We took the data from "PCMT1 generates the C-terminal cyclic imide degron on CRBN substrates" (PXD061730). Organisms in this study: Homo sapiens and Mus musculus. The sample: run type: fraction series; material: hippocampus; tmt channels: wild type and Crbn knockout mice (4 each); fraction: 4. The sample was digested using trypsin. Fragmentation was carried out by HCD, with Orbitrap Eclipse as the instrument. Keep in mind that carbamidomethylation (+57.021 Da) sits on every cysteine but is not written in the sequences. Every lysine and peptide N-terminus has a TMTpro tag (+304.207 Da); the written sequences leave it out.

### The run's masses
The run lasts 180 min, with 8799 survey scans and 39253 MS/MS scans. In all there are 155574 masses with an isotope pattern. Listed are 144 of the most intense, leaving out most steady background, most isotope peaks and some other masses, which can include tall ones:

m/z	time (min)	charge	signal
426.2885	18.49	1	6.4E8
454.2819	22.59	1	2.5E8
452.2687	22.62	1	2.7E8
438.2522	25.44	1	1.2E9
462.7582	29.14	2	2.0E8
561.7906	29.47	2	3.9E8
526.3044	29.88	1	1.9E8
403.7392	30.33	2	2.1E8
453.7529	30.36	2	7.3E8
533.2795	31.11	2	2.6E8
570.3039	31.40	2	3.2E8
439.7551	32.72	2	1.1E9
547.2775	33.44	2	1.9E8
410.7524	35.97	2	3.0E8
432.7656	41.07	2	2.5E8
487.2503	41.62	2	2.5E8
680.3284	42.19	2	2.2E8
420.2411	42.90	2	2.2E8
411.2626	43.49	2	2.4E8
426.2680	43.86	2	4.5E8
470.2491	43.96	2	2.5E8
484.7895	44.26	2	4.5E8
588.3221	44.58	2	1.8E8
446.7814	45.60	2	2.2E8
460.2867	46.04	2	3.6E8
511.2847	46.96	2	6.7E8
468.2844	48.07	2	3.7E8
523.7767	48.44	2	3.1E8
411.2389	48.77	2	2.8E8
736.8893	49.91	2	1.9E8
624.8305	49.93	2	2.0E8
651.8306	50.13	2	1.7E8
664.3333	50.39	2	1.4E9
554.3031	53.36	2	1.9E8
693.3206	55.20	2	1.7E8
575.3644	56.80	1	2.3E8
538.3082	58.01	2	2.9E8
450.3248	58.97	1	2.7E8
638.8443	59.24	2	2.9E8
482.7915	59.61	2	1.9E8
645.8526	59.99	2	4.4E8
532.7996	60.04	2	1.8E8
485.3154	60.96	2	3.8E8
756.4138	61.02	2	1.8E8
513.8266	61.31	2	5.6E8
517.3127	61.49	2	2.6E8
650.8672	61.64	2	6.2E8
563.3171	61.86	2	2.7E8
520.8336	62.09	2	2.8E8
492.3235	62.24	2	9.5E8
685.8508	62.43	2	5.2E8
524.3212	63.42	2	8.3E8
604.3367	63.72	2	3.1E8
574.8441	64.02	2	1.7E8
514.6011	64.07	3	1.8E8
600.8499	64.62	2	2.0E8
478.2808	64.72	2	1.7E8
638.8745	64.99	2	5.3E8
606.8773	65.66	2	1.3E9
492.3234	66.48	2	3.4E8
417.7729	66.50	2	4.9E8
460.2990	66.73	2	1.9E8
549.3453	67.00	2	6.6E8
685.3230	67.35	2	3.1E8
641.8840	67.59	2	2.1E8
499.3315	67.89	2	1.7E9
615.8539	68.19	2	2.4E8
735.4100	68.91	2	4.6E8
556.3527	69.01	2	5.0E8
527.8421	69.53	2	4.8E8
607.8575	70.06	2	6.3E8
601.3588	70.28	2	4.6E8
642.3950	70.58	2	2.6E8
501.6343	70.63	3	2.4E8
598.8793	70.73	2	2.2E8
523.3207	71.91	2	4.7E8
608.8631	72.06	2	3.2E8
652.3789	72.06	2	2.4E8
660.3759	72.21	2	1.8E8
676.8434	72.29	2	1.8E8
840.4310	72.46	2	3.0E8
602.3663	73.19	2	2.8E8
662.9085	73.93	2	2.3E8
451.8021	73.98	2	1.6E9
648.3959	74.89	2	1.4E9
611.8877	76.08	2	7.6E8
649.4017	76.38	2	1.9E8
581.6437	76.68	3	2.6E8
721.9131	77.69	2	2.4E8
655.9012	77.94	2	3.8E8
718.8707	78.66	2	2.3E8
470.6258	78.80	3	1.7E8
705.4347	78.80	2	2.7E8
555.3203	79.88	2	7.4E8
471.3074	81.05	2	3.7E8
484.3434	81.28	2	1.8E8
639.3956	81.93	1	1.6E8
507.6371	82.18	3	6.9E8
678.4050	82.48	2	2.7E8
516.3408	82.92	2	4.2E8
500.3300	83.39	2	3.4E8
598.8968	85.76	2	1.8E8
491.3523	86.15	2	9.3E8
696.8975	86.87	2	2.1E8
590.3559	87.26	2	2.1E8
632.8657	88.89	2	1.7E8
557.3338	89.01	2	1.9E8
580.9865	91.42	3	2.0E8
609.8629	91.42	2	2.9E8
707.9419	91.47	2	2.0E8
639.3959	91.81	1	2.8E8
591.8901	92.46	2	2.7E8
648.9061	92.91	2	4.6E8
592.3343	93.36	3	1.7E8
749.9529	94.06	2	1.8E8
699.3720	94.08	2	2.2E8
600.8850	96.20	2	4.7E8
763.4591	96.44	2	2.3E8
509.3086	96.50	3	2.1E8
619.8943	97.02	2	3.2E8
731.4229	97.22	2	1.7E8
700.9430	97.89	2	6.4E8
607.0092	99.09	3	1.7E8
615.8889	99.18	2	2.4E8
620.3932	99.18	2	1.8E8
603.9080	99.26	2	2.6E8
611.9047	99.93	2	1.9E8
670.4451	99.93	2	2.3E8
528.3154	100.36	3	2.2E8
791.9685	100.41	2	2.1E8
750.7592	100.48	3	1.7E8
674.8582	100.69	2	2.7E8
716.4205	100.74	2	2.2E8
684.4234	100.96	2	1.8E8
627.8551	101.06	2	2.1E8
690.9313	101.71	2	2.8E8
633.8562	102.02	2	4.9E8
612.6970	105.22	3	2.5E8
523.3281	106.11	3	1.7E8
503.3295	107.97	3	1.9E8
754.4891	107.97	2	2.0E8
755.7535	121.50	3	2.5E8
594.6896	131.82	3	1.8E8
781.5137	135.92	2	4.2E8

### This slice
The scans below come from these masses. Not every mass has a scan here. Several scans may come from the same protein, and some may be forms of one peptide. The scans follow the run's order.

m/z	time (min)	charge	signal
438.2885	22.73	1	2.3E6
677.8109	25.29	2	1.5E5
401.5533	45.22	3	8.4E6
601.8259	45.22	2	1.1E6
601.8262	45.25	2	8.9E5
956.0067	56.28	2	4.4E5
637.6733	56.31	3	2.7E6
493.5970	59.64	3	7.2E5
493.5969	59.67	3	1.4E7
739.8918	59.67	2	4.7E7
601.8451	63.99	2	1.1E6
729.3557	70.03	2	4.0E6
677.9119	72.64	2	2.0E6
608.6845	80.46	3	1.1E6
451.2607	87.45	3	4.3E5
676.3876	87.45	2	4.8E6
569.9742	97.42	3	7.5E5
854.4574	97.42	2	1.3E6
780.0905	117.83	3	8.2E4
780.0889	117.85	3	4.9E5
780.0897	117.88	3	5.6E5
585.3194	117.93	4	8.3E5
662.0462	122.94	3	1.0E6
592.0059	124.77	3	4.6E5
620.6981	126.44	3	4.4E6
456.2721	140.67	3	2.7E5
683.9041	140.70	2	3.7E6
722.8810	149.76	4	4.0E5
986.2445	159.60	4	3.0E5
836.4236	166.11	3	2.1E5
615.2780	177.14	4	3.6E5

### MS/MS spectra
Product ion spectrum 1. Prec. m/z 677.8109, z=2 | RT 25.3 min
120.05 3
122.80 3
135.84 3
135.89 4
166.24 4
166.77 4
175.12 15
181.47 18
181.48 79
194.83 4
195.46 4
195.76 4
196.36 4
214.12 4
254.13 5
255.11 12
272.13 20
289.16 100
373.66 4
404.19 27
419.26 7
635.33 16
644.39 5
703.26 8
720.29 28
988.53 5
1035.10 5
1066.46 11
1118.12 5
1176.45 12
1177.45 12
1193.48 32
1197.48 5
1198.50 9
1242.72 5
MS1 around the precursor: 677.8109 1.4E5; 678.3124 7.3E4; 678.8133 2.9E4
Peptide call: NTDNSDDNR, probability 80%
From: Protein polybromo-1 (Pbrm1, Q8BSQ9), if the peptide is right
Identified fragments:
120.05 3 unknown
122.80 3 unknown
135.84 3 unknown
135.89 4 unknown
166.24 4 unknown
166.77 4 unknown
175.12 15 y1
181.47 18 unknown
181.48 79 unknown
194.83 4 unknown
195.46 4 unknown
195.76 4 unknown
196.36 4 unknown
214.12 4 unknown
254.13 5 unknown
255.11 12 unknown
272.13 20 y2-NH3
289.16 100 y2
373.66 4 unknown
404.19 27 y3
419.26 7 b1
635.33 16 b3
644.39 5 unknown
703.26 8 y6-NH3
720.29 28 y6
988.53 5 unknown
1035.10 5 unknown
1066.46 11 b7
1118.12 5 unknown
1176.45 12 unknown
1177.45 12 unknown
1193.48 32 unknown
1197.48 5 unknown
1198.50 9 unknown
1242.72 5 unknown

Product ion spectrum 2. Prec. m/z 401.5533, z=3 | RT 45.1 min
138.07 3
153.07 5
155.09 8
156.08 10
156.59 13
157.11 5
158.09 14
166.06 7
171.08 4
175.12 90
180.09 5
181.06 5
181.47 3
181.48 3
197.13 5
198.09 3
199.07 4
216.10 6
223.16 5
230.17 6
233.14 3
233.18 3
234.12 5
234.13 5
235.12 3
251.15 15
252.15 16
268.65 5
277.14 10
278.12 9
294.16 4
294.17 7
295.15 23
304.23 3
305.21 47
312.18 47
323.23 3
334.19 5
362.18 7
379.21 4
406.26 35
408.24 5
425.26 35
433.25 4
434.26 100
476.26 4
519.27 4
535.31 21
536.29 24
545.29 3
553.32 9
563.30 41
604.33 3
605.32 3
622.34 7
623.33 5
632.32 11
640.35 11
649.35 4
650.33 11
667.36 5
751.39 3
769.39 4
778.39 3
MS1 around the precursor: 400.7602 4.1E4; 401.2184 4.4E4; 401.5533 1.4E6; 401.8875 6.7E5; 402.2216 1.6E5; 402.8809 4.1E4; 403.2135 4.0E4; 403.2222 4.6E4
Peptide call: EESQLHR, probability 99%
From: IQ motif and SEC7 domain-containing protein 2 (Iqsec2, Q5DU25)
Identified fragments:
138.07 3 unknown
153.07 5 unknown
155.09 8 unknown
156.08 10 unknown
156.59 13 y2(2+)
157.11 5 y1-H2O
158.09 14 y1-NH3
166.06 7 unknown
171.08 4 unknown
175.12 90 y1
180.09 5 unknown
181.06 5 unknown
181.47 3 unknown
181.48 3 unknown
197.13 5 unknown
198.09 3 internal SQ-H2O
199.07 4 unknown
216.10 6 internal SQ
223.16 5 internal LH-CO
230.17 6 unknown
233.14 3 unknown
233.18 3 unknown
234.12 5 unknown
234.13 5 unknown
235.12 3 unknown
251.15 15 internal LH
252.15 16 unknown
268.65 5 y4-NH3(2+)
277.14 10 unknown
278.12 9 unknown
294.16 4 unknown
294.17 7 y2-H2O
295.15 23 y2-NH3
304.23 3 unknown
305.21 47 intact tag
312.18 47 y2
323.23 3 unknown
334.19 5 unknown
362.18 7 unknown
379.21 4 internal QLH
406.26 35 a1
408.24 5 y3-NH3
425.26 35 y3
433.25 4 unknown
434.26 100 b1
476.26 4 unknown
519.27 4 unknown
535.31 21 a2
536.29 24 y4-NH3
545.29 3 b2-H2O
553.32 9 y4
563.30 41 b2
604.33 3 unknown
605.32 3 unknown
622.34 7 a3
623.33 5 y5-NH3
632.32 11 b3-H2O
640.35 11 y5
649.35 4 unknown
650.33 11 b3
667.36 5 unknown
751.39 3 y6-H2O
769.39 4 y6
778.39 3 b4

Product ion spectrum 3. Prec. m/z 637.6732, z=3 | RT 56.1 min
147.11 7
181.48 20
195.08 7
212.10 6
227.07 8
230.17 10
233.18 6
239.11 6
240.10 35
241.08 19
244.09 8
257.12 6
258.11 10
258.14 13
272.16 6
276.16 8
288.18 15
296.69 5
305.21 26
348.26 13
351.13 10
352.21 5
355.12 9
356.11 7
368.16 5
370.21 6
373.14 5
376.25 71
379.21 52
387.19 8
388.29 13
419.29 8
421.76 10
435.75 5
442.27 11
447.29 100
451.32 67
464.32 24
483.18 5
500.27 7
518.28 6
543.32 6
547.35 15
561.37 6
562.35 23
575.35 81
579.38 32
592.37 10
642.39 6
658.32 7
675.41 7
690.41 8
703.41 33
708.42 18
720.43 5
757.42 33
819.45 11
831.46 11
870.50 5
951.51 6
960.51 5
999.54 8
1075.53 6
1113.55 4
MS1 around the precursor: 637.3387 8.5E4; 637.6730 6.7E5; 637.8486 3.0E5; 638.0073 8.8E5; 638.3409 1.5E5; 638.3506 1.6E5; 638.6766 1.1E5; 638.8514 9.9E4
Peptide call: AAQQQEDQEQK, probability 99%
From: Immunoglobulin-binding protein 1 (Igbp1, Q61249)
Identified fragments:
147.11 7 unknown
181.48 20 unknown
195.08 7 unknown
212.10 6 unknown
227.07 8 unknown
230.17 10 unknown
233.18 6 unknown
239.11 6 unknown
240.10 35 internal QE-H2O
241.08 19 unknown
244.09 8 internal DQ
257.12 6 internal QQ
258.11 10 internal QE
258.14 13 unknown
272.16 6 unknown
276.16 8 unknown
288.18 15 unknown
296.69 5 unknown
305.21 26 intact tag
348.26 13 a1
351.13 10 unknown
352.21 5 unknown
355.12 9 internal QED-H2O
356.11 7 unknown
368.16 5 unknown
370.21 6 unknown
373.14 5 internal QED
376.25 71 b1
379.21 52 unknown
387.19 8 unknown
388.29 13 unknown
419.29 8 a2
421.76 10 unknown
435.75 5 unknown
442.27 11 unknown
447.29 100 b2
451.32 67 y1
464.32 24 unknown
483.18 5 unknown
500.27 7 unknown
518.28 6 unknown
543.32 6 unknown
547.35 15 a3
561.37 6 y2-H2O
562.35 23 y2-NH3
575.35 81 b3
579.38 32 y2
592.37 10 unknown
642.39 6 unknown
658.32 7 unknown
675.41 7 a4
690.41 8 y3-H2O
703.41 33 b4
708.42 18 y3
720.43 5 unknown
757.42 33 unknown
819.45 11 y4-NH3
831.46 11 b5
870.50 5 unknown
951.51 6 y5
960.51 5 b6
999.54 8 unknown
1075.53 6 b7
1113.55 4 unknown

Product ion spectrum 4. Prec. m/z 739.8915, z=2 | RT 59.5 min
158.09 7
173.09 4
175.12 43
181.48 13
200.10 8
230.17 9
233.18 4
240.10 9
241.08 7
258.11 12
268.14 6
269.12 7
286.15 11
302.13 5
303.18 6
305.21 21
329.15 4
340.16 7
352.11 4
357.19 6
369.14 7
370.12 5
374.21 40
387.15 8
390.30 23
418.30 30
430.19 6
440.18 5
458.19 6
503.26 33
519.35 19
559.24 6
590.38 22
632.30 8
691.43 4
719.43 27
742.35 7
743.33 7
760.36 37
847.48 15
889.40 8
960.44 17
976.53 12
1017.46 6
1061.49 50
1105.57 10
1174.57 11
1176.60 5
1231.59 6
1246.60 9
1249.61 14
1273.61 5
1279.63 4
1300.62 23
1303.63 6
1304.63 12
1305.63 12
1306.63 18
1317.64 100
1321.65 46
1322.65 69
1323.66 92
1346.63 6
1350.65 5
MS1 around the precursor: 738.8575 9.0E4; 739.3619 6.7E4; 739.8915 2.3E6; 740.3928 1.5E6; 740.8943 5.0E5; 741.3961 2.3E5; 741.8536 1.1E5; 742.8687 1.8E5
Peptide call: ITAEQEEAQR, probability 99%
From: Sodium/calcium exchanger 2 (Slc8a2, Q8K596)
Identified fragments:
158.09 7 y1-NH3
173.09 4 internal TA
175.12 43 y1
181.48 13 unknown
200.10 8 internal AQ
230.17 9 unknown
233.18 4 unknown
240.10 9 internal EQ-H2O
241.08 7 unknown
258.11 12 internal EQ
268.14 6 unknown
269.12 7 unknown
286.15 11 y2-NH3
302.13 5 internal TAE
303.18 6 y2
305.21 21 intact tag
329.15 4 internal AEQ
340.16 7 unknown
352.11 4 unknown
357.19 6 y3-NH3
369.14 7 internal EQE-H2O
370.12 5 unknown
374.21 40 y3
387.15 8 internal EQE
390.30 23 a1
418.30 30 b1
430.19 6 internal TAEQ
440.18 5 unknown
458.19 6 internal AEQE
503.26 33 y4
519.35 19 b2
559.24 6 unknown
590.38 22 b3
632.30 8 y5
691.43 4 a4
719.43 27 b4
742.35 7 y6-H2O
743.33 7 y6-NH3
760.36 37 y6
847.48 15 b5
889.40 8 y7
960.44 17 y8
976.53 12 b6
1017.46 6 unknown
1061.49 50 y9
1105.57 10 b7
1174.57 11 unknown
1176.60 5 b8
1231.59 6 unknown
1246.60 9 unknown
1249.61 14 unknown
1273.61 5 unknown
1279.63 4 unknown
1300.62 23 unknown
1303.63 6 unknown
1304.63 12 unknown
1305.63 12 unknown
1306.63 18 unknown
1317.64 100 unknown
1321.65 46 unknown
1322.65 69 unknown
1323.66 92 unknown
1346.63 6 unknown
1350.65 5 unknown

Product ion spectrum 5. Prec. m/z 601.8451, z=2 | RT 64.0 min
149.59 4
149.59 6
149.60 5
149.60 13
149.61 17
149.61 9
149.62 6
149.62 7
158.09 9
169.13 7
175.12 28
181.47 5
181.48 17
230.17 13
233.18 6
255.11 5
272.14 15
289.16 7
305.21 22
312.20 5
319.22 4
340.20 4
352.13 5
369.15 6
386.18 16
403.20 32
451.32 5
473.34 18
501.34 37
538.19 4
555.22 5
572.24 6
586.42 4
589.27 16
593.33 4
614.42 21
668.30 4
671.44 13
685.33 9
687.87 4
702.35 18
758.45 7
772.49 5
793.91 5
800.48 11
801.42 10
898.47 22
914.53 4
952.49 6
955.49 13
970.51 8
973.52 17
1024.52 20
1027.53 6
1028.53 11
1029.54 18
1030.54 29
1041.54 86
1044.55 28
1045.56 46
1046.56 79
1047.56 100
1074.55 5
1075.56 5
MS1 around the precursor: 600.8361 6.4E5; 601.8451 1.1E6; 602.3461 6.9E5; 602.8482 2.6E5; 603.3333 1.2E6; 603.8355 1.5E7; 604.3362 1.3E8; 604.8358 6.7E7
Peptide call: PVLGENNR, probability 99%
From: Sodium/calcium exchanger 2 (Slc8a2, Q8K596)
Identified fragments:
149.59 4 unknown
149.59 6 unknown
149.60 5 unknown
149.60 13 unknown
149.61 17 unknown
149.61 9 unknown
149.62 6 unknown
149.62 7 unknown
158.09 9 y1-NH3
169.13 7 unknown
175.12 28 y1
181.47 5 unknown
181.48 17 unknown
230.17 13 unknown
233.18 6 unknown
255.11 5 unknown
272.14 15 y2-NH3
289.16 7 y2
305.21 22 intact tag
312.20 5 unknown
319.22 4 unknown
340.20 4 unknown
352.13 5 unknown
369.15 6 unknown
386.18 16 y3-NH3
403.20 32 y3
451.32 5 unknown
473.34 18 a2
501.34 37 b2
538.19 4 unknown
555.22 5 unknown
572.24 6 y5-NH3
586.42 4 a3
589.27 16 y5
593.33 4 precursor-NH3(2+)
614.42 21 b3
668.30 4 unknown
671.44 13 b4
685.33 9 y6-NH3
687.87 4 unknown
702.35 18 y6
758.45 7 unknown
772.49 5 a5
793.91 5 unknown
800.48 11 b5
801.42 10 y7
898.47 22 unknown
914.53 4 b6
952.49 6 unknown
955.49 13 unknown
970.51 8 unknown
973.52 17 unknown
1024.52 20 unknown
1027.53 6 unknown
1028.53 11 unknown
1029.54 18 unknown
1030.54 29 unknown
1041.54 86 unknown
1044.55 28 unknown
1045.56 46 unknown
1046.56 79 unknown
1047.56 100 unknown
1074.55 5 unknown
1075.56 5 unknown

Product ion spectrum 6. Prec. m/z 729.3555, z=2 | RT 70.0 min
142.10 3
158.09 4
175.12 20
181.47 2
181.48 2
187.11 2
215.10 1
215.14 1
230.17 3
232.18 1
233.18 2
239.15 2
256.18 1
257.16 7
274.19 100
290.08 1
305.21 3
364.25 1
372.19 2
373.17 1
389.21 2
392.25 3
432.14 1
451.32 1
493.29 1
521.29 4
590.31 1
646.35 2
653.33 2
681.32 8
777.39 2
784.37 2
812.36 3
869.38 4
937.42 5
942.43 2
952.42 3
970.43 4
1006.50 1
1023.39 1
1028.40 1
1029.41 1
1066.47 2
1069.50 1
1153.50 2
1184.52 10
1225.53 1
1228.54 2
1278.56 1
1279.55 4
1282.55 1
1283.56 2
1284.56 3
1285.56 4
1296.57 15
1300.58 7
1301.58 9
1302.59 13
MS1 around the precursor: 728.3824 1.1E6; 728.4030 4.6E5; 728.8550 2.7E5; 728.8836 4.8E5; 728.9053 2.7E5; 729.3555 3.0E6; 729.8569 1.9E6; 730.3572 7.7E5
Peptide call: SECMGTVDVR, probability 99%
From: Sodium/calcium exchanger 2 (Slc8a2, Q8K596)
Identified fragments:
142.10 3 unknown
158.09 4 y1-NH3
175.12 20 y1
181.47 2 unknown
181.48 2 unknown
187.11 2 internal VD-CO
215.10 1 internal VD
215.14 1 unknown
230.17 3 unknown
232.18 1 unknown
233.18 2 unknown
239.15 2 unknown
256.18 1 y2-H2O
257.16 7 y2-NH3
274.19 100 y2
290.08 1 internal EC
305.21 3 intact tag
364.25 1 a1
372.19 2 y3-NH3
373.17 1 internal GTVD
389.21 2 y3
392.25 3 b1
432.14 1 unknown
451.32 1 unknown
493.29 1 a2
521.29 4 b2
590.31 1 unknown
646.35 2 y6
653.33 2 a3
681.32 8 b3
777.39 2 y7
784.37 2 a4
812.36 3 b4
869.38 4 b5
937.42 5 y8
942.43 2 a6
952.42 3 b6-H2O
970.43 4 b6
1006.50 1 unknown
1023.39 1 unknown
1028.40 1 unknown
1029.41 1 unknown
1066.47 2 y9
1069.50 1 b7
1153.50 2 unknown
1184.52 10 b8
1225.53 1 unknown
1228.54 2 unknown
1278.56 1 unknown
1279.55 4 unknown
1282.55 1 unknown
1283.56 2 unknown
1284.56 3 unknown
1285.56 4 unknown
1296.57 15 unknown
1300.58 7 unknown
1301.58 9 unknown
1302.59 13 unknown

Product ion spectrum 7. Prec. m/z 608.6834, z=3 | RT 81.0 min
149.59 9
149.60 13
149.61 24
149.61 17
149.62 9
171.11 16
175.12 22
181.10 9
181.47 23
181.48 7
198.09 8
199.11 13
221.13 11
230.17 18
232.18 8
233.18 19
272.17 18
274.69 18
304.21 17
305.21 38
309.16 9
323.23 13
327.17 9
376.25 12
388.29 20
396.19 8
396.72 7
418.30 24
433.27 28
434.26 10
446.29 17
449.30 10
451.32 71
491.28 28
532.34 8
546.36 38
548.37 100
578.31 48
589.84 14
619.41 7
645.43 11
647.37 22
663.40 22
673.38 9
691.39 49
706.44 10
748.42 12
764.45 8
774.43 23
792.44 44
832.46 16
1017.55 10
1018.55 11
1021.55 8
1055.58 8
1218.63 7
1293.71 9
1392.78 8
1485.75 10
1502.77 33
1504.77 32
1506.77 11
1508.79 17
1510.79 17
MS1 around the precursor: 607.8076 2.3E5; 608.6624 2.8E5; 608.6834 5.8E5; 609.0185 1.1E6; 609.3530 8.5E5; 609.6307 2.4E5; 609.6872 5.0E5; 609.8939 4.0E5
Peptide call: ADSITPTQSAPK, probability 99%
From: Msx2-interacting protein (Spen, Q62504)
Identified fragments:
149.59 9 unknown
149.60 13 unknown
149.61 24 unknown
149.61 17 unknown
149.62 9 unknown
171.11 16 unknown
175.12 22 unknown
181.10 9 unknown
181.47 23 unknown
181.48 7 unknown
198.09 8 unknown
199.11 13 unknown
221.13 11 unknown
230.17 18 unknown
232.18 8 unknown
233.18 19 unknown
272.17 18 unknown
274.69 18 y2(2+)
304.21 17 unknown
305.21 38 intact tag
309.16 9 internal PTQ-H2O
323.23 13 unknown
327.17 9 internal PTQ
376.25 12 b1
388.29 20 unknown
396.19 8 unknown
396.72 7 unknown
418.30 24 unknown
433.27 28 unknown
434.26 10 unknown
446.29 17 unknown
449.30 10 unknown
451.32 71 y1
491.28 28 b2
532.34 8 unknown
546.36 38 unknown
548.37 100 y2
578.31 48 b3
589.84 14 unknown
619.41 7 y3
645.43 11 unknown
647.37 22 unknown
663.40 22 a4
673.38 9 b4-H2O
691.39 49 b4
706.44 10 y4
748.42 12 unknown
764.45 8 a5
774.43 23 b5-H2O
792.44 44 b5
832.46 16 unknown
1017.55 10 unknown
1018.55 11 unknown
1021.55 8 unknown
1055.58 8 unknown
1218.63 7 unknown
1293.71 9 unknown
1392.78 8 unknown
1485.75 10 unknown
1502.77 33 unknown
1504.77 32 unknown
1506.77 11 unknown
1508.79 17 unknown
1510.79 17 unknown

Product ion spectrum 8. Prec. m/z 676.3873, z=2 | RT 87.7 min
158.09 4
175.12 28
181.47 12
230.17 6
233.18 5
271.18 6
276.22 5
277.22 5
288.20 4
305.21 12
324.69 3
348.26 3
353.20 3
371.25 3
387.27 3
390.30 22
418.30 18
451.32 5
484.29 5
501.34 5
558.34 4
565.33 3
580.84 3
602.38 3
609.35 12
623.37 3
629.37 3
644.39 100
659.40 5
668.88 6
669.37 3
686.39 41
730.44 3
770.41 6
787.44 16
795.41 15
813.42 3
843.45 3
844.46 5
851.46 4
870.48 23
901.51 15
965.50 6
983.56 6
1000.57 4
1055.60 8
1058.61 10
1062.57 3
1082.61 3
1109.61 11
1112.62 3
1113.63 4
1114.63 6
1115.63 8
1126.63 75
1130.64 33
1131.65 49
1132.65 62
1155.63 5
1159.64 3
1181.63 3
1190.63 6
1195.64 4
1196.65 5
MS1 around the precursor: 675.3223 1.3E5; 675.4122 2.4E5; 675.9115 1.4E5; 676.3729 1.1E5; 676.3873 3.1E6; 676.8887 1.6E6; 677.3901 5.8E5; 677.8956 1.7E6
Peptide call: LM[+15.9949]TGAGNVLR, probability 99%
From: Sodium/calcium exchanger 2 (Slc8a2, Q8K596)
Identified fragments:
158.09 4 y1-NH3
175.12 28 y1
181.47 12 unknown
230.17 6 unknown
233.18 5 unknown
271.18 6 y2-NH3
276.22 5 unknown
277.22 5 unknown
288.20 4 y2
305.21 12 intact tag
324.69 3 unknown
348.26 3 unknown
353.20 3 unknown
371.25 3 unknown
387.27 3 y3
390.30 22 a1
418.30 18 b1
451.32 5 unknown
484.29 5 y4-NH3
501.34 5 b2-CH4SO
558.34 4 y5
565.33 3 b2
580.84 3 unknown
602.38 3 b3-CH4SO
609.35 12 unknown
623.37 3 unknown
629.37 3 y6
644.39 100 precursor-CH4SO(2+)
659.40 5 b4-CH4SO
668.88 6 unknown
669.37 3 y7-NH3
686.39 41 y7
730.44 3 b5-CH4SO
770.41 6 y8-NH3
787.44 16 y8
795.41 15 unknown
813.42 3 unknown
843.45 3 unknown
844.46 5 unknown
851.46 4 b6
870.48 23 y9-CH4SO
901.51 15 b7-CH4SO
965.50 6 b7
983.56 6 unknown
1000.57 4 b8-CH4SO
1055.60 8 unknown
1058.61 10 unknown
1062.57 3 unknown
1082.61 3 unknown
1109.61 11 unknown
1112.62 3 unknown
1113.63 4 unknown
1114.63 6 unknown
1115.63 8 unknown
1126.63 75 unknown
1130.64 33 unknown
1131.65 49 unknown
1132.65 62 unknown
1155.63 5 unknown
1159.64 3 b9-H2O
1181.63 3 unknown
1190.63 6 unknown
1195.64 4 unknown
1196.65 5 unknown

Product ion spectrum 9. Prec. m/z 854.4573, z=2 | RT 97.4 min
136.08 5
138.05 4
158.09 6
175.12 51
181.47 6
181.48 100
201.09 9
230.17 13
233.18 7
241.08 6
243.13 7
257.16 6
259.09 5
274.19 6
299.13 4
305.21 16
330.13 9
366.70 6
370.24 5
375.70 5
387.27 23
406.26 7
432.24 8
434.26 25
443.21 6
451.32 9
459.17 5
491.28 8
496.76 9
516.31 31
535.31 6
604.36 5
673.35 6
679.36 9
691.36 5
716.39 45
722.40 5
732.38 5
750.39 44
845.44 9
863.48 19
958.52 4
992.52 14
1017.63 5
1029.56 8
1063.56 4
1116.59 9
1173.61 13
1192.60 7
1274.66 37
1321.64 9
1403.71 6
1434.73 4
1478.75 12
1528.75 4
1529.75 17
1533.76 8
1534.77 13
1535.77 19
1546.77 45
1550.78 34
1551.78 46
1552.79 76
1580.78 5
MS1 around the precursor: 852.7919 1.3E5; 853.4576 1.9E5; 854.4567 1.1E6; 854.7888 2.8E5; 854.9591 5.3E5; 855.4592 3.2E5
Peptide call: ETGSAIEAEELVR, probability 99%
From: Chondroitin sulfate proteoglycan 5 (Cspg5, Q71M36)
Identified fragments:
136.08 5 unknown
138.05 4 unknown
158.09 6 y1-NH3
175.12 51 y1
181.47 6 unknown
181.48 100 unknown
201.09 9 internal EA
230.17 13 unknown
233.18 7 unknown
241.08 6 internal EE-H2O
243.13 7 internal IE
257.16 6 y2-NH3
259.09 5 internal EE
274.19 6 y2
299.13 4 unknown
305.21 16 intact tag
330.13 9 internal EAE
366.70 6 unknown
370.24 5 y3-NH3
375.70 5 unknown
387.27 23 y3
406.26 7 a1
432.24 8 unknown
434.26 25 b1
443.21 6 internal IEAE
451.32 9 unknown
459.17 5 internal EAEE
491.28 8 unknown
496.76 9 unknown
516.31 31 y4
535.31 6 b2
604.36 5 unknown
673.35 6 unknown
679.36 9 b4
691.36 5 unknown
716.39 45 y6
722.40 5 a5
732.38 5 b5-H2O
750.39 44 b5
845.44 9 y7
863.48 19 b6
958.52 4 y8
992.52 14 b7
1017.63 5 unknown
1029.56 8 y9
1063.56 4 b8
1116.59 9 y10
1173.61 13 y11
1192.60 7 b9
1274.66 37 y12
1321.64 9 b10
1403.71 6 unknown
1434.73 4 b11
1478.75 12 unknown
1528.75 4 unknown
1529.75 17 unknown
1533.76 8 unknown
1534.77 13 unknown
1535.77 19 unknown
1546.77 45 unknown
1550.78 34 unknown
1551.78 46 unknown
1552.79 76 unknown
1580.78 5 unknown

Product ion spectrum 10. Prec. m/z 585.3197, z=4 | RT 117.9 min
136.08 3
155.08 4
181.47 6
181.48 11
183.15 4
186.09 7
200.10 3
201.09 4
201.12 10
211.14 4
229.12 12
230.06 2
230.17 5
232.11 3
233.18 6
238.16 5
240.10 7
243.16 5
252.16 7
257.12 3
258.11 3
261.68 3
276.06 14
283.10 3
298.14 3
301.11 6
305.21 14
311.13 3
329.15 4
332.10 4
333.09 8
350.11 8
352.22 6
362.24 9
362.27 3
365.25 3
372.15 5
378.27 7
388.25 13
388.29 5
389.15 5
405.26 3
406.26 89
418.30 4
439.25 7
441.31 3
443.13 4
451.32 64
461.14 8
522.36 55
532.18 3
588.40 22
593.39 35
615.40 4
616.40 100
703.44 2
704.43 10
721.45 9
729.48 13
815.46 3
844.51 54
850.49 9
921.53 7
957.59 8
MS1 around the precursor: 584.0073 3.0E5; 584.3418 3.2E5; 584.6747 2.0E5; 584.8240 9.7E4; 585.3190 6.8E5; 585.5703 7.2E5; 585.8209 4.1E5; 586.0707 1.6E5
Peptide call: TPLIDLCDGQAEQAAK, probability 99%
From: Constitutive coactivator of PPAR-gamma-like protein 1 (FAM120A, Q6A0A9)
Identified fragments:
136.08 3 unknown
155.08 4 unknown
181.47 6 unknown
181.48 11 unknown
183.15 4 internal PL-CO
186.09 7 internal GQ
200.10 3 internal QA
201.09 4 internal AE
201.12 10 internal ID-CO
211.14 4 internal PL
229.12 12 internal ID
230.06 2 unknown
230.17 5 unknown
232.11 3 unknown
233.18 6 unknown
238.16 5 unknown
240.10 7 internal EQ-H2O
243.16 5 unknown
252.16 7 unknown
257.12 3 internal GQA
258.11 3 internal EQ
261.68 3 y2(2+)
276.06 14 internal CD
283.10 3 unknown
298.14 3 unknown
301.11 6 internal DGQ
305.21 14 intact tag
311.13 3 internal QAE-H2O
329.15 4 internal QAE
332.10 4 unknown
333.09 8 internal CDG
350.11 8 unknown
352.22 6 unknown
362.24 9 unknown
362.27 3 unknown
365.25 3 unknown
372.15 5 internal DGQA
378.27 7 a1
388.25 13 unknown
388.29 5 unknown
389.15 5 internal DLC
405.26 3 unknown
406.26 89 b1
418.30 4 unknown
439.25 7 internal PLID
441.31 3 unknown
443.13 4 unknown
451.32 64 y1
461.14 8 internal CDGQ
522.36 55 y2
532.18 3 unknown
588.40 22 a3
593.39 35 y3
615.40 4 unknown
616.40 100 b3
703.44 2 y4-H2O
704.43 10 y4-NH3
721.45 9 y4
729.48 13 b4
815.46 3 unknown
844.51 54 b5
850.49 9 y5
921.53 7 y6
957.59 8 b6

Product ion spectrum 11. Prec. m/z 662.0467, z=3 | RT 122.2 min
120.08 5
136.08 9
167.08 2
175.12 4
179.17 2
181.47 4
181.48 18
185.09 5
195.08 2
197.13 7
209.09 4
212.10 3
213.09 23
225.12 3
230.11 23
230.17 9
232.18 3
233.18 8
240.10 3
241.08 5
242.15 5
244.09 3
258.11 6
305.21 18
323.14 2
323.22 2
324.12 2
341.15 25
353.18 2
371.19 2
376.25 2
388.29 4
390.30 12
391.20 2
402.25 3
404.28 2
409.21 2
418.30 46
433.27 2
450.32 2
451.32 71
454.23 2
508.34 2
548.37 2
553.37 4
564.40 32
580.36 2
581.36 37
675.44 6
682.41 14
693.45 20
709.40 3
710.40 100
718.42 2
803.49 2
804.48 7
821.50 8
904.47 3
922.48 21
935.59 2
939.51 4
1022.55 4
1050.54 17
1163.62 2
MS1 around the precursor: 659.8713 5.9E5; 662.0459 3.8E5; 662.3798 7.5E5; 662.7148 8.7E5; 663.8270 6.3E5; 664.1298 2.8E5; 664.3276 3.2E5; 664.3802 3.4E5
Peptide call: LYEPDQLQELK, probability 99%
From: Constitutive coactivator of PPAR-gamma-like protein 1 (FAM120A, Q6A0A9) (or a close relative)
Identified fragments:
120.08 5 unknown
136.08 9 imm Y
167.08 2 unknown
175.12 4 unknown
179.17 2 unknown
181.47 4 unknown
181.48 18 unknown
185.09 5 internal PD-CO
195.08 2 unknown
197.13 7 unknown
209.09 4 unknown
212.10 3 unknown
213.09 23 internal PD
225.12 3 unknown
230.11 23 internal QE-CO
230.17 9 unknown
232.18 3 unknown
233.18 8 unknown
240.10 3 internal QE-H2O
241.08 5 unknown
242.15 5 internal QL
244.09 3 internal DQ
258.11 6 internal QE
305.21 18 intact tag
323.14 2 unknown
323.22 2 unknown
324.12 2 unknown
341.15 25 internal PDQ
353.18 2 internal LQE-H2O
371.19 2 internal LQE
376.25 2 unknown
388.29 4 unknown
390.30 12 a1
391.20 2 unknown
402.25 3 y4-H2O(2+)
404.28 2 unknown
409.21 2 unknown
418.30 46 b1
433.27 2 unknown
450.32 2 unknown
451.32 71 y1
454.23 2 internal PDQL
508.34 2 unknown
548.37 2 unknown
553.37 4 a2
564.40 32 y2
580.36 2 unknown
581.36 37 b2
675.44 6 y3-H2O
682.41 14 a3
693.45 20 y3
709.40 3 unknown
710.40 100 b3
718.42 2 unknown
803.49 2 y4-H2O
804.48 7 y4-NH3
821.50 8 y4
904.47 3 b5-H2O
922.48 21 b5
935.59 2 unknown
939.51 4 unknown
1022.55 4 a6
1050.54 17 b6
1163.62 2 b7

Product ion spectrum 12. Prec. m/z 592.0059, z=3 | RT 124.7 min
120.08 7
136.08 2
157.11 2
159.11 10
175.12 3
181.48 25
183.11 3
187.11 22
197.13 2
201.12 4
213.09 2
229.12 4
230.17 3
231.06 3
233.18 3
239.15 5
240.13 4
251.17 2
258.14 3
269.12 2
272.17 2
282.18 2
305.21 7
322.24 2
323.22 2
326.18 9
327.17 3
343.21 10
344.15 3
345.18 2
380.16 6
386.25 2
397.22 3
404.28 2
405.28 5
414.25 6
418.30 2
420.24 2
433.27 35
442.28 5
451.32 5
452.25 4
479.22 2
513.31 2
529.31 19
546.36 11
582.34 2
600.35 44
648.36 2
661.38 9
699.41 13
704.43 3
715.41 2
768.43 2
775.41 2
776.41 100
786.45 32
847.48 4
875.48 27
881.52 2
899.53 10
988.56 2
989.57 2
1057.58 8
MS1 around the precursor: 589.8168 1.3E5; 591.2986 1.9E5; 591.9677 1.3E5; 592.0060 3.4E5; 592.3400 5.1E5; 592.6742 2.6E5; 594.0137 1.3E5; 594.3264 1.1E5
Peptide call: QIDDVLSVASVRPA, probability 99%
From: Aldo-keto reductase family 1 member A1 (Akr1a1, Q9JII6)
Identified fragments:
120.08 7 unknown
136.08 2 unknown
157.11 2 unknown
159.11 10 unknown
175.12 3 unknown
181.48 25 unknown
183.11 3 internal LS-H2O
187.11 22 y2
197.13 2 unknown
201.12 4 internal LS
213.09 2 unknown
229.12 4 internal ID
230.17 3 unknown
231.06 3 internal DD
233.18 3 unknown
239.15 5 unknown
240.13 4 internal SVA-H2O
251.17 2 unknown
258.14 3 internal SVA
269.12 2 unknown
272.17 2 unknown
282.18 2 unknown
305.21 7 intact tag
322.24 2 unknown
323.22 2 unknown
326.18 9 y3-NH3
327.17 3 unknown
343.21 10 y3
344.15 3 internal IDD
345.18 2 internal SVAS
380.16 6 unknown
386.25 2 unknown
397.22 3 unknown
404.28 2 unknown
405.28 5 a1
414.25 6 internal ASVR
418.30 2 unknown
420.24 2 unknown
433.27 35 b1
442.28 5 y4
451.32 5 unknown
452.25 4 unknown
479.22 2 unknown
513.31 2 unknown
529.31 19 y5
546.36 11 b2
582.34 2 y6-H2O
600.35 44 y6
648.36 2 unknown
661.38 9 b3
699.41 13 y7
704.43 3 unknown
715.41 2 unknown
768.43 2 y8-H2O
775.41 2 unknown
776.41 100 b4
786.45 32 y8
847.48 4 a5
875.48 27 b5
881.52 2 y9-H2O
899.53 10 y9
988.56 2 b6
989.57 2 b6 iso1
1057.58 8 b7-H2O

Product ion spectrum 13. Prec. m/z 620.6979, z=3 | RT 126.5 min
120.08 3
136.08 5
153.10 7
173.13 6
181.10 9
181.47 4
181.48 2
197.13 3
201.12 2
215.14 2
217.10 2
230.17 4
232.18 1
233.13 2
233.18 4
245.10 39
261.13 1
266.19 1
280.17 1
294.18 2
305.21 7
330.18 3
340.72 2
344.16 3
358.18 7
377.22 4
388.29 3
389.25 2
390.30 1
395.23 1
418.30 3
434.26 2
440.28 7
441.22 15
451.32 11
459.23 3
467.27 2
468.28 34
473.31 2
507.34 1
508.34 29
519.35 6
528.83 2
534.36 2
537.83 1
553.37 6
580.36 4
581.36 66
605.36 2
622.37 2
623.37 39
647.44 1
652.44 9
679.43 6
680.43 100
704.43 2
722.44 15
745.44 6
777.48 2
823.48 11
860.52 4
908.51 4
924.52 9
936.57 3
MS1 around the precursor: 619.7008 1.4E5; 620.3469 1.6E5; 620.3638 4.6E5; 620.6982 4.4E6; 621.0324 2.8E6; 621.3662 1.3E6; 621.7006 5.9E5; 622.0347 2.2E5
Peptide call: YIVPM[+15.9949]ITVDGK, probability 60%; YIVPM[+15.9949]LTVDGK, probability 40%
These differ only by I and L, which have the same mass.
From: Aldo-keto reductase family 1 member A1 (Akr1a1, Q9JII6)
Identified fragments (first sequence):
120.08 3 unknown
136.08 5 imm Y
153.10 7 unknown
173.13 6 internal TV-CO
181.10 9 unknown
181.47 4 unknown
181.48 2 unknown
197.13 3 internal VP
201.12 2 internal TV
215.14 2 internal IT
217.10 2 internal PM[+15.9949]-CO
230.17 4 unknown
232.18 1 unknown
233.13 2 internal M[+15.9949]I-CO
233.18 4 unknown
245.10 39 internal PM[+15.9949]
261.13 1 internal M[+15.9949]I
266.19 1 unknown
280.17 1 unknown
294.18 2 unknown
305.21 7 intact tag
330.18 3 unknown
340.72 2 unknown
344.16 3 internal VPM[+15.9949]
358.18 7 internal PM[+15.9949]I
377.22 4 unknown
388.29 3 unknown
389.25 2 unknown
390.30 1 unknown
395.23 1 unknown
418.30 3 unknown
434.26 2 unknown
440.28 7 a1
441.22 15 unknown
451.32 11 y1
459.23 3 internal PM[+15.9949]IT
467.27 2 unknown
468.28 34 b1
473.31 2 unknown
507.34 1 unknown
508.34 29 y2
519.35 6 unknown
528.83 2 unknown
534.36 2 unknown
537.83 1 unknown
553.37 6 a2
580.36 4 unknown
581.36 66 b2
605.36 2 y3-H2O
622.37 2 unknown
623.37 39 y3
647.44 1 unknown
652.44 9 a3
679.43 6 unknown
680.43 100 b3
704.43 2 y4-H2O
722.44 15 y4
745.44 6 unknown
777.48 2 b4
823.48 11 y5
860.52 4 b5-CH4SO
908.51 4 unknown
924.52 9 b5
936.57 3 y6

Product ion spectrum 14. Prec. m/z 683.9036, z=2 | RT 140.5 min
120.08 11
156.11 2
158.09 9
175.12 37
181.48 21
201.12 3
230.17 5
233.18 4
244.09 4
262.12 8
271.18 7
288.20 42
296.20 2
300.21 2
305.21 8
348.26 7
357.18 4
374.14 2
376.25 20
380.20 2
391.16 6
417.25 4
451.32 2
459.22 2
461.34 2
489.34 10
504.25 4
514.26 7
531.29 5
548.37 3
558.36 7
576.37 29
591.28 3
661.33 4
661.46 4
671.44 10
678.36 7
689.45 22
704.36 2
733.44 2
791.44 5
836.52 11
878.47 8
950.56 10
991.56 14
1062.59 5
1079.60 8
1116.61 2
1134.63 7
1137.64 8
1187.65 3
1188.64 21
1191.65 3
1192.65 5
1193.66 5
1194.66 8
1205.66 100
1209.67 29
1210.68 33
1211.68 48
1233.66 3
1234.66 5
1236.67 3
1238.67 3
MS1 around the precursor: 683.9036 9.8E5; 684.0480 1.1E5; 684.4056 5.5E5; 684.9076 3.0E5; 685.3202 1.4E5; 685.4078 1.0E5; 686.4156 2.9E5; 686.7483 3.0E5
Peptide call: ALSIFNELR, probability 99%
From: Cell division cycle protein 23 homolog (Cdc23, G3X8W7)
Identified fragments:
120.08 11 imm F
156.11 2 unknown
158.09 9 y1-NH3
175.12 37 y1
181.48 21 unknown
201.12 3 internal LS
230.17 5 unknown
233.18 4 unknown
244.09 4 internal NE
262.12 8 internal FN
271.18 7 y2-NH3
288.20 42 y2
296.20 2 unknown
300.21 2 unknown
305.21 8 intact tag
348.26 7 a1
357.18 4 internal NEL
374.14 2 unknown
376.25 20 b1
380.20 2 unknown
391.16 6 internal FNE
417.25 4 y3
451.32 2 unknown
459.22 2 unknown
461.34 2 a2
489.34 10 b2
504.25 4 internal IFNE
514.26 7 y4-NH3
531.29 5 y4
548.37 3 a3
558.36 7 b3-H2O
576.37 29 b3
591.28 3 unknown
661.33 4 y5-NH3
661.46 4 a4
671.44 10 b4-H2O
678.36 7 y5
689.45 22 b4
704.36 2 unknown
733.44 2 unknown
791.44 5 y6
836.52 11 b5
878.47 8 y7
950.56 10 b6
991.56 14 y8
1062.59 5 unknown
1079.60 8 b7
1116.61 2 unknown
1134.63 7 unknown
1137.64 8 unknown
1187.65 3 unknown
1188.64 21 unknown
1191.65 3 unknown
1192.65 5 unknown
1193.66 5 unknown
1194.66 8 unknown
1205.66 100 unknown
1209.67 29 unknown
1210.68 33 unknown
1211.68 48 unknown
1233.66 3 unknown
1234.66 5 unknown
1236.67 3 unknown
1238.67 3 unknown

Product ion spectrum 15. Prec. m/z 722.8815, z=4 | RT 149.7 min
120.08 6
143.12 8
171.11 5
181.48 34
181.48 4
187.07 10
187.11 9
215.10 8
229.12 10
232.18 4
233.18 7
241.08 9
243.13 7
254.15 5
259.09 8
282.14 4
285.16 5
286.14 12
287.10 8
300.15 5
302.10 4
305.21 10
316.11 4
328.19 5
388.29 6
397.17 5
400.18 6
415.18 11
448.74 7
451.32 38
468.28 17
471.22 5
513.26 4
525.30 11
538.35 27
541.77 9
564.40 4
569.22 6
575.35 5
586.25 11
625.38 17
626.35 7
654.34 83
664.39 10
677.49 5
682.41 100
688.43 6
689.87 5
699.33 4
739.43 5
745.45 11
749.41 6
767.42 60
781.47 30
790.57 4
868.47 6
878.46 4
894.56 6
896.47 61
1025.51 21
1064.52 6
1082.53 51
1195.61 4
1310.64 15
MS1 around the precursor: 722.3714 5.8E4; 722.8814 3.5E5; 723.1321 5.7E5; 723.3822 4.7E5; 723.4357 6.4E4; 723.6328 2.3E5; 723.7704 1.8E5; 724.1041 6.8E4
Peptide call: YGELEEGIDVLDADGNLVGSSK, probability 99%
From: Sideroflexin-5 (Sfxn5, Q925N0)
Identified fragments:
120.08 6 unknown
143.12 8 internal GI-CO
171.11 5 internal GI
181.48 34 unknown
181.48 4 unknown
187.07 10 internal GE
187.11 9 internal DV-CO
215.10 8 internal DV
229.12 10 internal ID
232.18 4 unknown
233.18 7 unknown
241.08 9 internal EE-H2O
243.13 7 internal EL
254.15 5 unknown
259.09 8 internal EE
282.14 4 internal GEL-H2O
285.16 5 internal GNL
286.14 12 internal GID
287.10 8 internal DGN
300.15 5 internal GEL
302.10 4 internal DAD
305.21 10 intact tag
316.11 4 internal EEG
328.19 5 internal IDV
388.29 6 unknown
397.17 5 unknown
400.18 6 internal DGNL
415.18 11 internal EGID
448.74 7 unknown
451.32 38 y1
468.28 17 b1
471.22 5 unknown
513.26 4 unknown
525.30 11 b2
538.35 27 y2
541.77 9 unknown
564.40 4 unknown
569.22 6 unknown
575.35 5 unknown
586.25 11 unknown
625.38 17 y3
626.35 7 y10(2+)
654.34 83 b3
664.39 10 y4-H2O
677.49 5 unknown
682.41 100 y4
688.43 6 unknown
689.87 5 unknown
699.33 4 unknown
739.43 5 a4
745.45 11 unknown
749.41 6 b4-H2O
767.42 60 b4
781.47 30 y5
790.57 4 unknown
868.47 6 a5
878.46 4 b5-H2O
894.56 6 y6
896.47 61 b5
1025.51 21 b6
1064.52 6 b7-H2O
1082.53 51 b7
1195.61 4 b8
1310.64 15 b9
Likely interfering peptide: AGAALGFGTDNVILIK [z=3] - y2 564.40, b4 575.35, y3 677.49, b5 688.43, b6 745.45, y4 790.57

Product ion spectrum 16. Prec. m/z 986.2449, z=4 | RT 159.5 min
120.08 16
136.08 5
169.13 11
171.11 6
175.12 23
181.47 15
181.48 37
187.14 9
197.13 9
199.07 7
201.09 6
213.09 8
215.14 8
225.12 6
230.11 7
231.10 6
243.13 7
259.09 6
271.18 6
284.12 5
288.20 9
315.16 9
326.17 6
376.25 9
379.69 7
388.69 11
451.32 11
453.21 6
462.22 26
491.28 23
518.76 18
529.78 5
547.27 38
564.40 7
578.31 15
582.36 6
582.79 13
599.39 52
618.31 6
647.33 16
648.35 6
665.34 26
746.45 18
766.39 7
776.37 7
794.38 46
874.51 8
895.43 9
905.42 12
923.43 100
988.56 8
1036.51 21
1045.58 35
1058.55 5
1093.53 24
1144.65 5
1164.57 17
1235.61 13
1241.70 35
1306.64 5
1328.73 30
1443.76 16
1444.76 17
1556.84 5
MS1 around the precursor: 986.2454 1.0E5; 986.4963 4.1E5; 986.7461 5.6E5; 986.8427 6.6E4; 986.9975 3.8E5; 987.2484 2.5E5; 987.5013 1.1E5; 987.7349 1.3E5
Peptide call: ADSSEELGAAAETLETQSGSFLDSPVGNQFPTLIR, probability 99%
From: Protein 4.1 (Epb41, A0A068WAQ5)
Identified fragments:
120.08 16 imm F
136.08 5 unknown
169.13 11 internal PV-CO
171.11 6 internal LG
175.12 23 y1
181.47 15 unknown
181.48 37 unknown
187.14 9 internal TL-CO
197.13 9 internal PV
199.07 7 unknown
201.09 6 internal AE
213.09 8 internal ET-H2O
215.14 8 internal TL
225.12 6 internal EL-H2O
230.11 7 internal TQ
231.10 6 internal ET
243.13 7 internal EL
259.09 6 internal EE
271.18 6 y2-NH3
284.12 5 unknown
288.20 9 y2
315.16 9 unknown
326.17 6 unknown
376.25 9 b1
379.69 7 unknown
388.69 11 unknown
451.32 11 unknown
453.21 6 unknown
462.22 26 unknown
491.28 23 b2
518.76 18 unknown
529.78 5 unknown
547.27 38 unknown
564.40 7 unknown
578.31 15 b3
582.36 6 y5-NH3
582.79 13 unknown
599.39 52 y5
618.31 6 unknown
647.33 16 b4-H2O
648.35 6 unknown
665.34 26 b4
746.45 18 y6
766.39 7 a5
776.37 7 b5-H2O
794.38 46 b5
874.51 8 y7
895.43 9 a6
905.42 12 b6-H2O
923.43 100 b6
988.56 8 y8
1036.51 21 b7
1045.58 35 y9
1058.55 5 unknown
1093.53 24 b8
1144.65 5 y10
1164.57 17 b9
1235.61 13 b10
1241.70 35 y11
1306.64 5 b11
1328.73 30 y12
1443.76 16 y13
1444.76 17 y13 iso1
1556.84 5 y14

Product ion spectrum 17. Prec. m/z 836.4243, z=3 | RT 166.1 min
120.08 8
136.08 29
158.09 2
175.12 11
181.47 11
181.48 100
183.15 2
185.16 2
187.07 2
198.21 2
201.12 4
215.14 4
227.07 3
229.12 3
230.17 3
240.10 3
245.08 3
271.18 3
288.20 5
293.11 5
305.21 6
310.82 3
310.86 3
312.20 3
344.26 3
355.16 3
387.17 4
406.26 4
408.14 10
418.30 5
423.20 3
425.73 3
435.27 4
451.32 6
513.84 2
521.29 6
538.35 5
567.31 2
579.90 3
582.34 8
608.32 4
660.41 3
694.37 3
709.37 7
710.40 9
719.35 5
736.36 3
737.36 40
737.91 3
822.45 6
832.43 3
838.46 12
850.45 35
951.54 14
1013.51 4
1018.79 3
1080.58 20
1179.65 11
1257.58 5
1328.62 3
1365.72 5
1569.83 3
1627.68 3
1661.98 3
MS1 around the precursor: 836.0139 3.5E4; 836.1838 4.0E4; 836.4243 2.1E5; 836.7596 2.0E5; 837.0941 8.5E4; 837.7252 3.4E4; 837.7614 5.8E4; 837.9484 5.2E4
Peptide call: TDSEIYEDAVELQQFFIR, probability 99%
From: Protein polybromo-1 (Pbrm1, Q8BSQ9)
Identified fragments:
120.08 8 imm F
136.08 29 imm Y
158.09 2 y1-NH3
175.12 11 y1
181.47 11 unknown
181.48 100 unknown
183.15 2 unknown
185.16 2 unknown
187.07 2 internal DA
198.21 2 unknown
201.12 4 internal VE-CO
215.14 4 unknown
227.07 3 internal ED-H2O
229.12 3 internal VE
230.17 3 unknown
240.10 3 unknown
245.08 3 internal ED
271.18 3 y2-NH3
288.20 5 y2
293.11 5 internal YE
305.21 6 intact tag
310.82 3 unknown
310.86 3 unknown
312.20 3 unknown
344.26 3 unknown
355.16 3 unknown
387.17 4 unknown
406.26 4 b1
408.14 10 internal YED
418.30 5 unknown
423.20 3 internal QFF
425.73 3 unknown
435.27 4 y3
451.32 6 unknown
513.84 2 unknown
521.29 6 b2
538.35 5 unknown
567.31 2 unknown
579.90 3 unknown
582.34 8 y4
608.32 4 b3
660.41 3 unknown
694.37 3 unknown
709.37 7 a4
710.40 9 y5
719.35 5 b4-H2O
736.36 3 unknown
737.36 40 b4
737.91 3 unknown
822.45 6 a5
832.43 3 b5-H2O
838.46 12 y6
850.45 35 b5
951.54 14 y7
1013.51 4 b6
1018.79 3 unknown
1080.58 20 y8
1179.65 11 y9
1257.58 5 b8
1328.62 3 b9
1365.72 5 y11
1569.83 3 unknown
1627.68 3 unknown
1661.98 3 unknown

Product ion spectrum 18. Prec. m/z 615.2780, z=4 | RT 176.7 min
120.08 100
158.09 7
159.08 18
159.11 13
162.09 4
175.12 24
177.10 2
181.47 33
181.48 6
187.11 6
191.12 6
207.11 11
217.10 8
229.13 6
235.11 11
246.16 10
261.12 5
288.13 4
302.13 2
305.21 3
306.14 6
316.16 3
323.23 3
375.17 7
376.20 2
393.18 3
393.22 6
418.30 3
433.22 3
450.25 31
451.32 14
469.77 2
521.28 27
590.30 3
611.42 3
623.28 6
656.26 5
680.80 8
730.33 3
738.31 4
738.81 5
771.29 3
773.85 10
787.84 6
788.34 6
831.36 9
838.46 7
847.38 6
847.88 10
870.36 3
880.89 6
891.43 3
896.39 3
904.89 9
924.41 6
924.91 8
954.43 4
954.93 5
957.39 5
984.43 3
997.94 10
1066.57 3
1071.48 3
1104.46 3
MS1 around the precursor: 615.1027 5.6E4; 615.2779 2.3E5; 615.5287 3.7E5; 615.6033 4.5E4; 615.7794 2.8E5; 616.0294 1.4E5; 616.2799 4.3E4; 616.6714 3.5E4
Peptide call: unknown

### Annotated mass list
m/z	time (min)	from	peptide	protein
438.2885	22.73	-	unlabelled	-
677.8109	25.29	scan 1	NTDNSDDNR (uncertain)	Pbrm1, if the peptide is right
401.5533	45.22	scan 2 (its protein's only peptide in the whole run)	EESQLHR	Iqsec2 (rests on one peptide)
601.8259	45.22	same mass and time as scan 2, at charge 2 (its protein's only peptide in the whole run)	EESQLHR	Iqsec2 (rests on one peptide)
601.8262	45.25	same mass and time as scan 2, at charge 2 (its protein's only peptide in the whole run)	EESQLHR	Iqsec2 (rests on one peptide)
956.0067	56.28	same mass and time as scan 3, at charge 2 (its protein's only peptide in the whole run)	AAQQQEDQEQK	Igbp1 (rests on one peptide)
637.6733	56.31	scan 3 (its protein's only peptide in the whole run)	AAQQQEDQEQK	Igbp1 (rests on one peptide)
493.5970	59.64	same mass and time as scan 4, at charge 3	ITAEQEEAQR	Slc8a2
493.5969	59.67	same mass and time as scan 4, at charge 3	ITAEQEEAQR	Slc8a2
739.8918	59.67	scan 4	ITAEQEEAQR	Slc8a2
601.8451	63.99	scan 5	PVLGENNR	Slc8a2
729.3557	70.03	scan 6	SECMGTVDVR	Slc8a2
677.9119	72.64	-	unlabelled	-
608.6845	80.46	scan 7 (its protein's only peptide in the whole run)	ADSITPTQSAPK	Spen (rests on one peptide)
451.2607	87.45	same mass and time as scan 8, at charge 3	LM[+15.9949]TGAGNVLR	Slc8a2
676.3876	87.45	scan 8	LM[+15.9949]TGAGNVLR	Slc8a2
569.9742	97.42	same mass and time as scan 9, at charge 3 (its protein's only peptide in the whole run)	ETGSAIEAEELVR	Cspg5 (rests on one peptide)
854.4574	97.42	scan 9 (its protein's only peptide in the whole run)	ETGSAIEAEELVR	Cspg5 (rests on one peptide)
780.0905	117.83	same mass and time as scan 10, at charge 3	TPLIDLCDGQAEQAAK	FAM120A
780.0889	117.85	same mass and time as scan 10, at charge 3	TPLIDLCDGQAEQAAK	FAM120A
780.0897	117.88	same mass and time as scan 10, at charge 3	TPLIDLCDGQAEQAAK	FAM120A
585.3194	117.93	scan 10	TPLIDLCDGQAEQAAK	FAM120A
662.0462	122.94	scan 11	LYEPDQLQELK	FAM120A (or a close relative)
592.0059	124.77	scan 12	QIDDVLSVASVRPA	Akr1a1
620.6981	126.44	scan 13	YIVPM[+15.9949]ITVDGK (I or L uncertain)	Akr1a1
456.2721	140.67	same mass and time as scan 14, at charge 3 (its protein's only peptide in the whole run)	ALSIFNELR	Cdc23 (rests on one peptide)
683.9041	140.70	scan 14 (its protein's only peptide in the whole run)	ALSIFNELR	Cdc23 (rests on one peptide)
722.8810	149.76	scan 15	YGELEEGIDVLDADGNLVGSSK	Sfxn5
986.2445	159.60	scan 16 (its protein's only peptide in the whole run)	ADSSEELGAAAETLETQSGSFLDSPVGNQFPTLIR	Epb41 (rests on one peptide)
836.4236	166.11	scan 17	TDSEIYEDAVELQQFFIR	Pbrm1
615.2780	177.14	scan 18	unlabelled	-

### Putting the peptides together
- Scans 4, 5, 6 and 8: 4 peptides of Sodium/calcium exchanger 2 (Slc8a2, Q8K596). These scans cover residues 360-369, 535-544, 635-644 and 651-658 of its 921 residues.
- Scans 10 and 11: 2 peptides of Constitutive coactivator of PPAR-gamma-like protein 1 (FAM120A, Q6A0A9). These scans cover residues 746-756 and 817-832 of its 1112 residues. 1 of the peptides could also come from a close relative.
- Scans 12 and 13: 2 peptides of Aldo-keto reductase family 1 member A1 (Akr1a1, Q9JII6). These scans cover residues 168-181 and 298-308 of its 325 residues.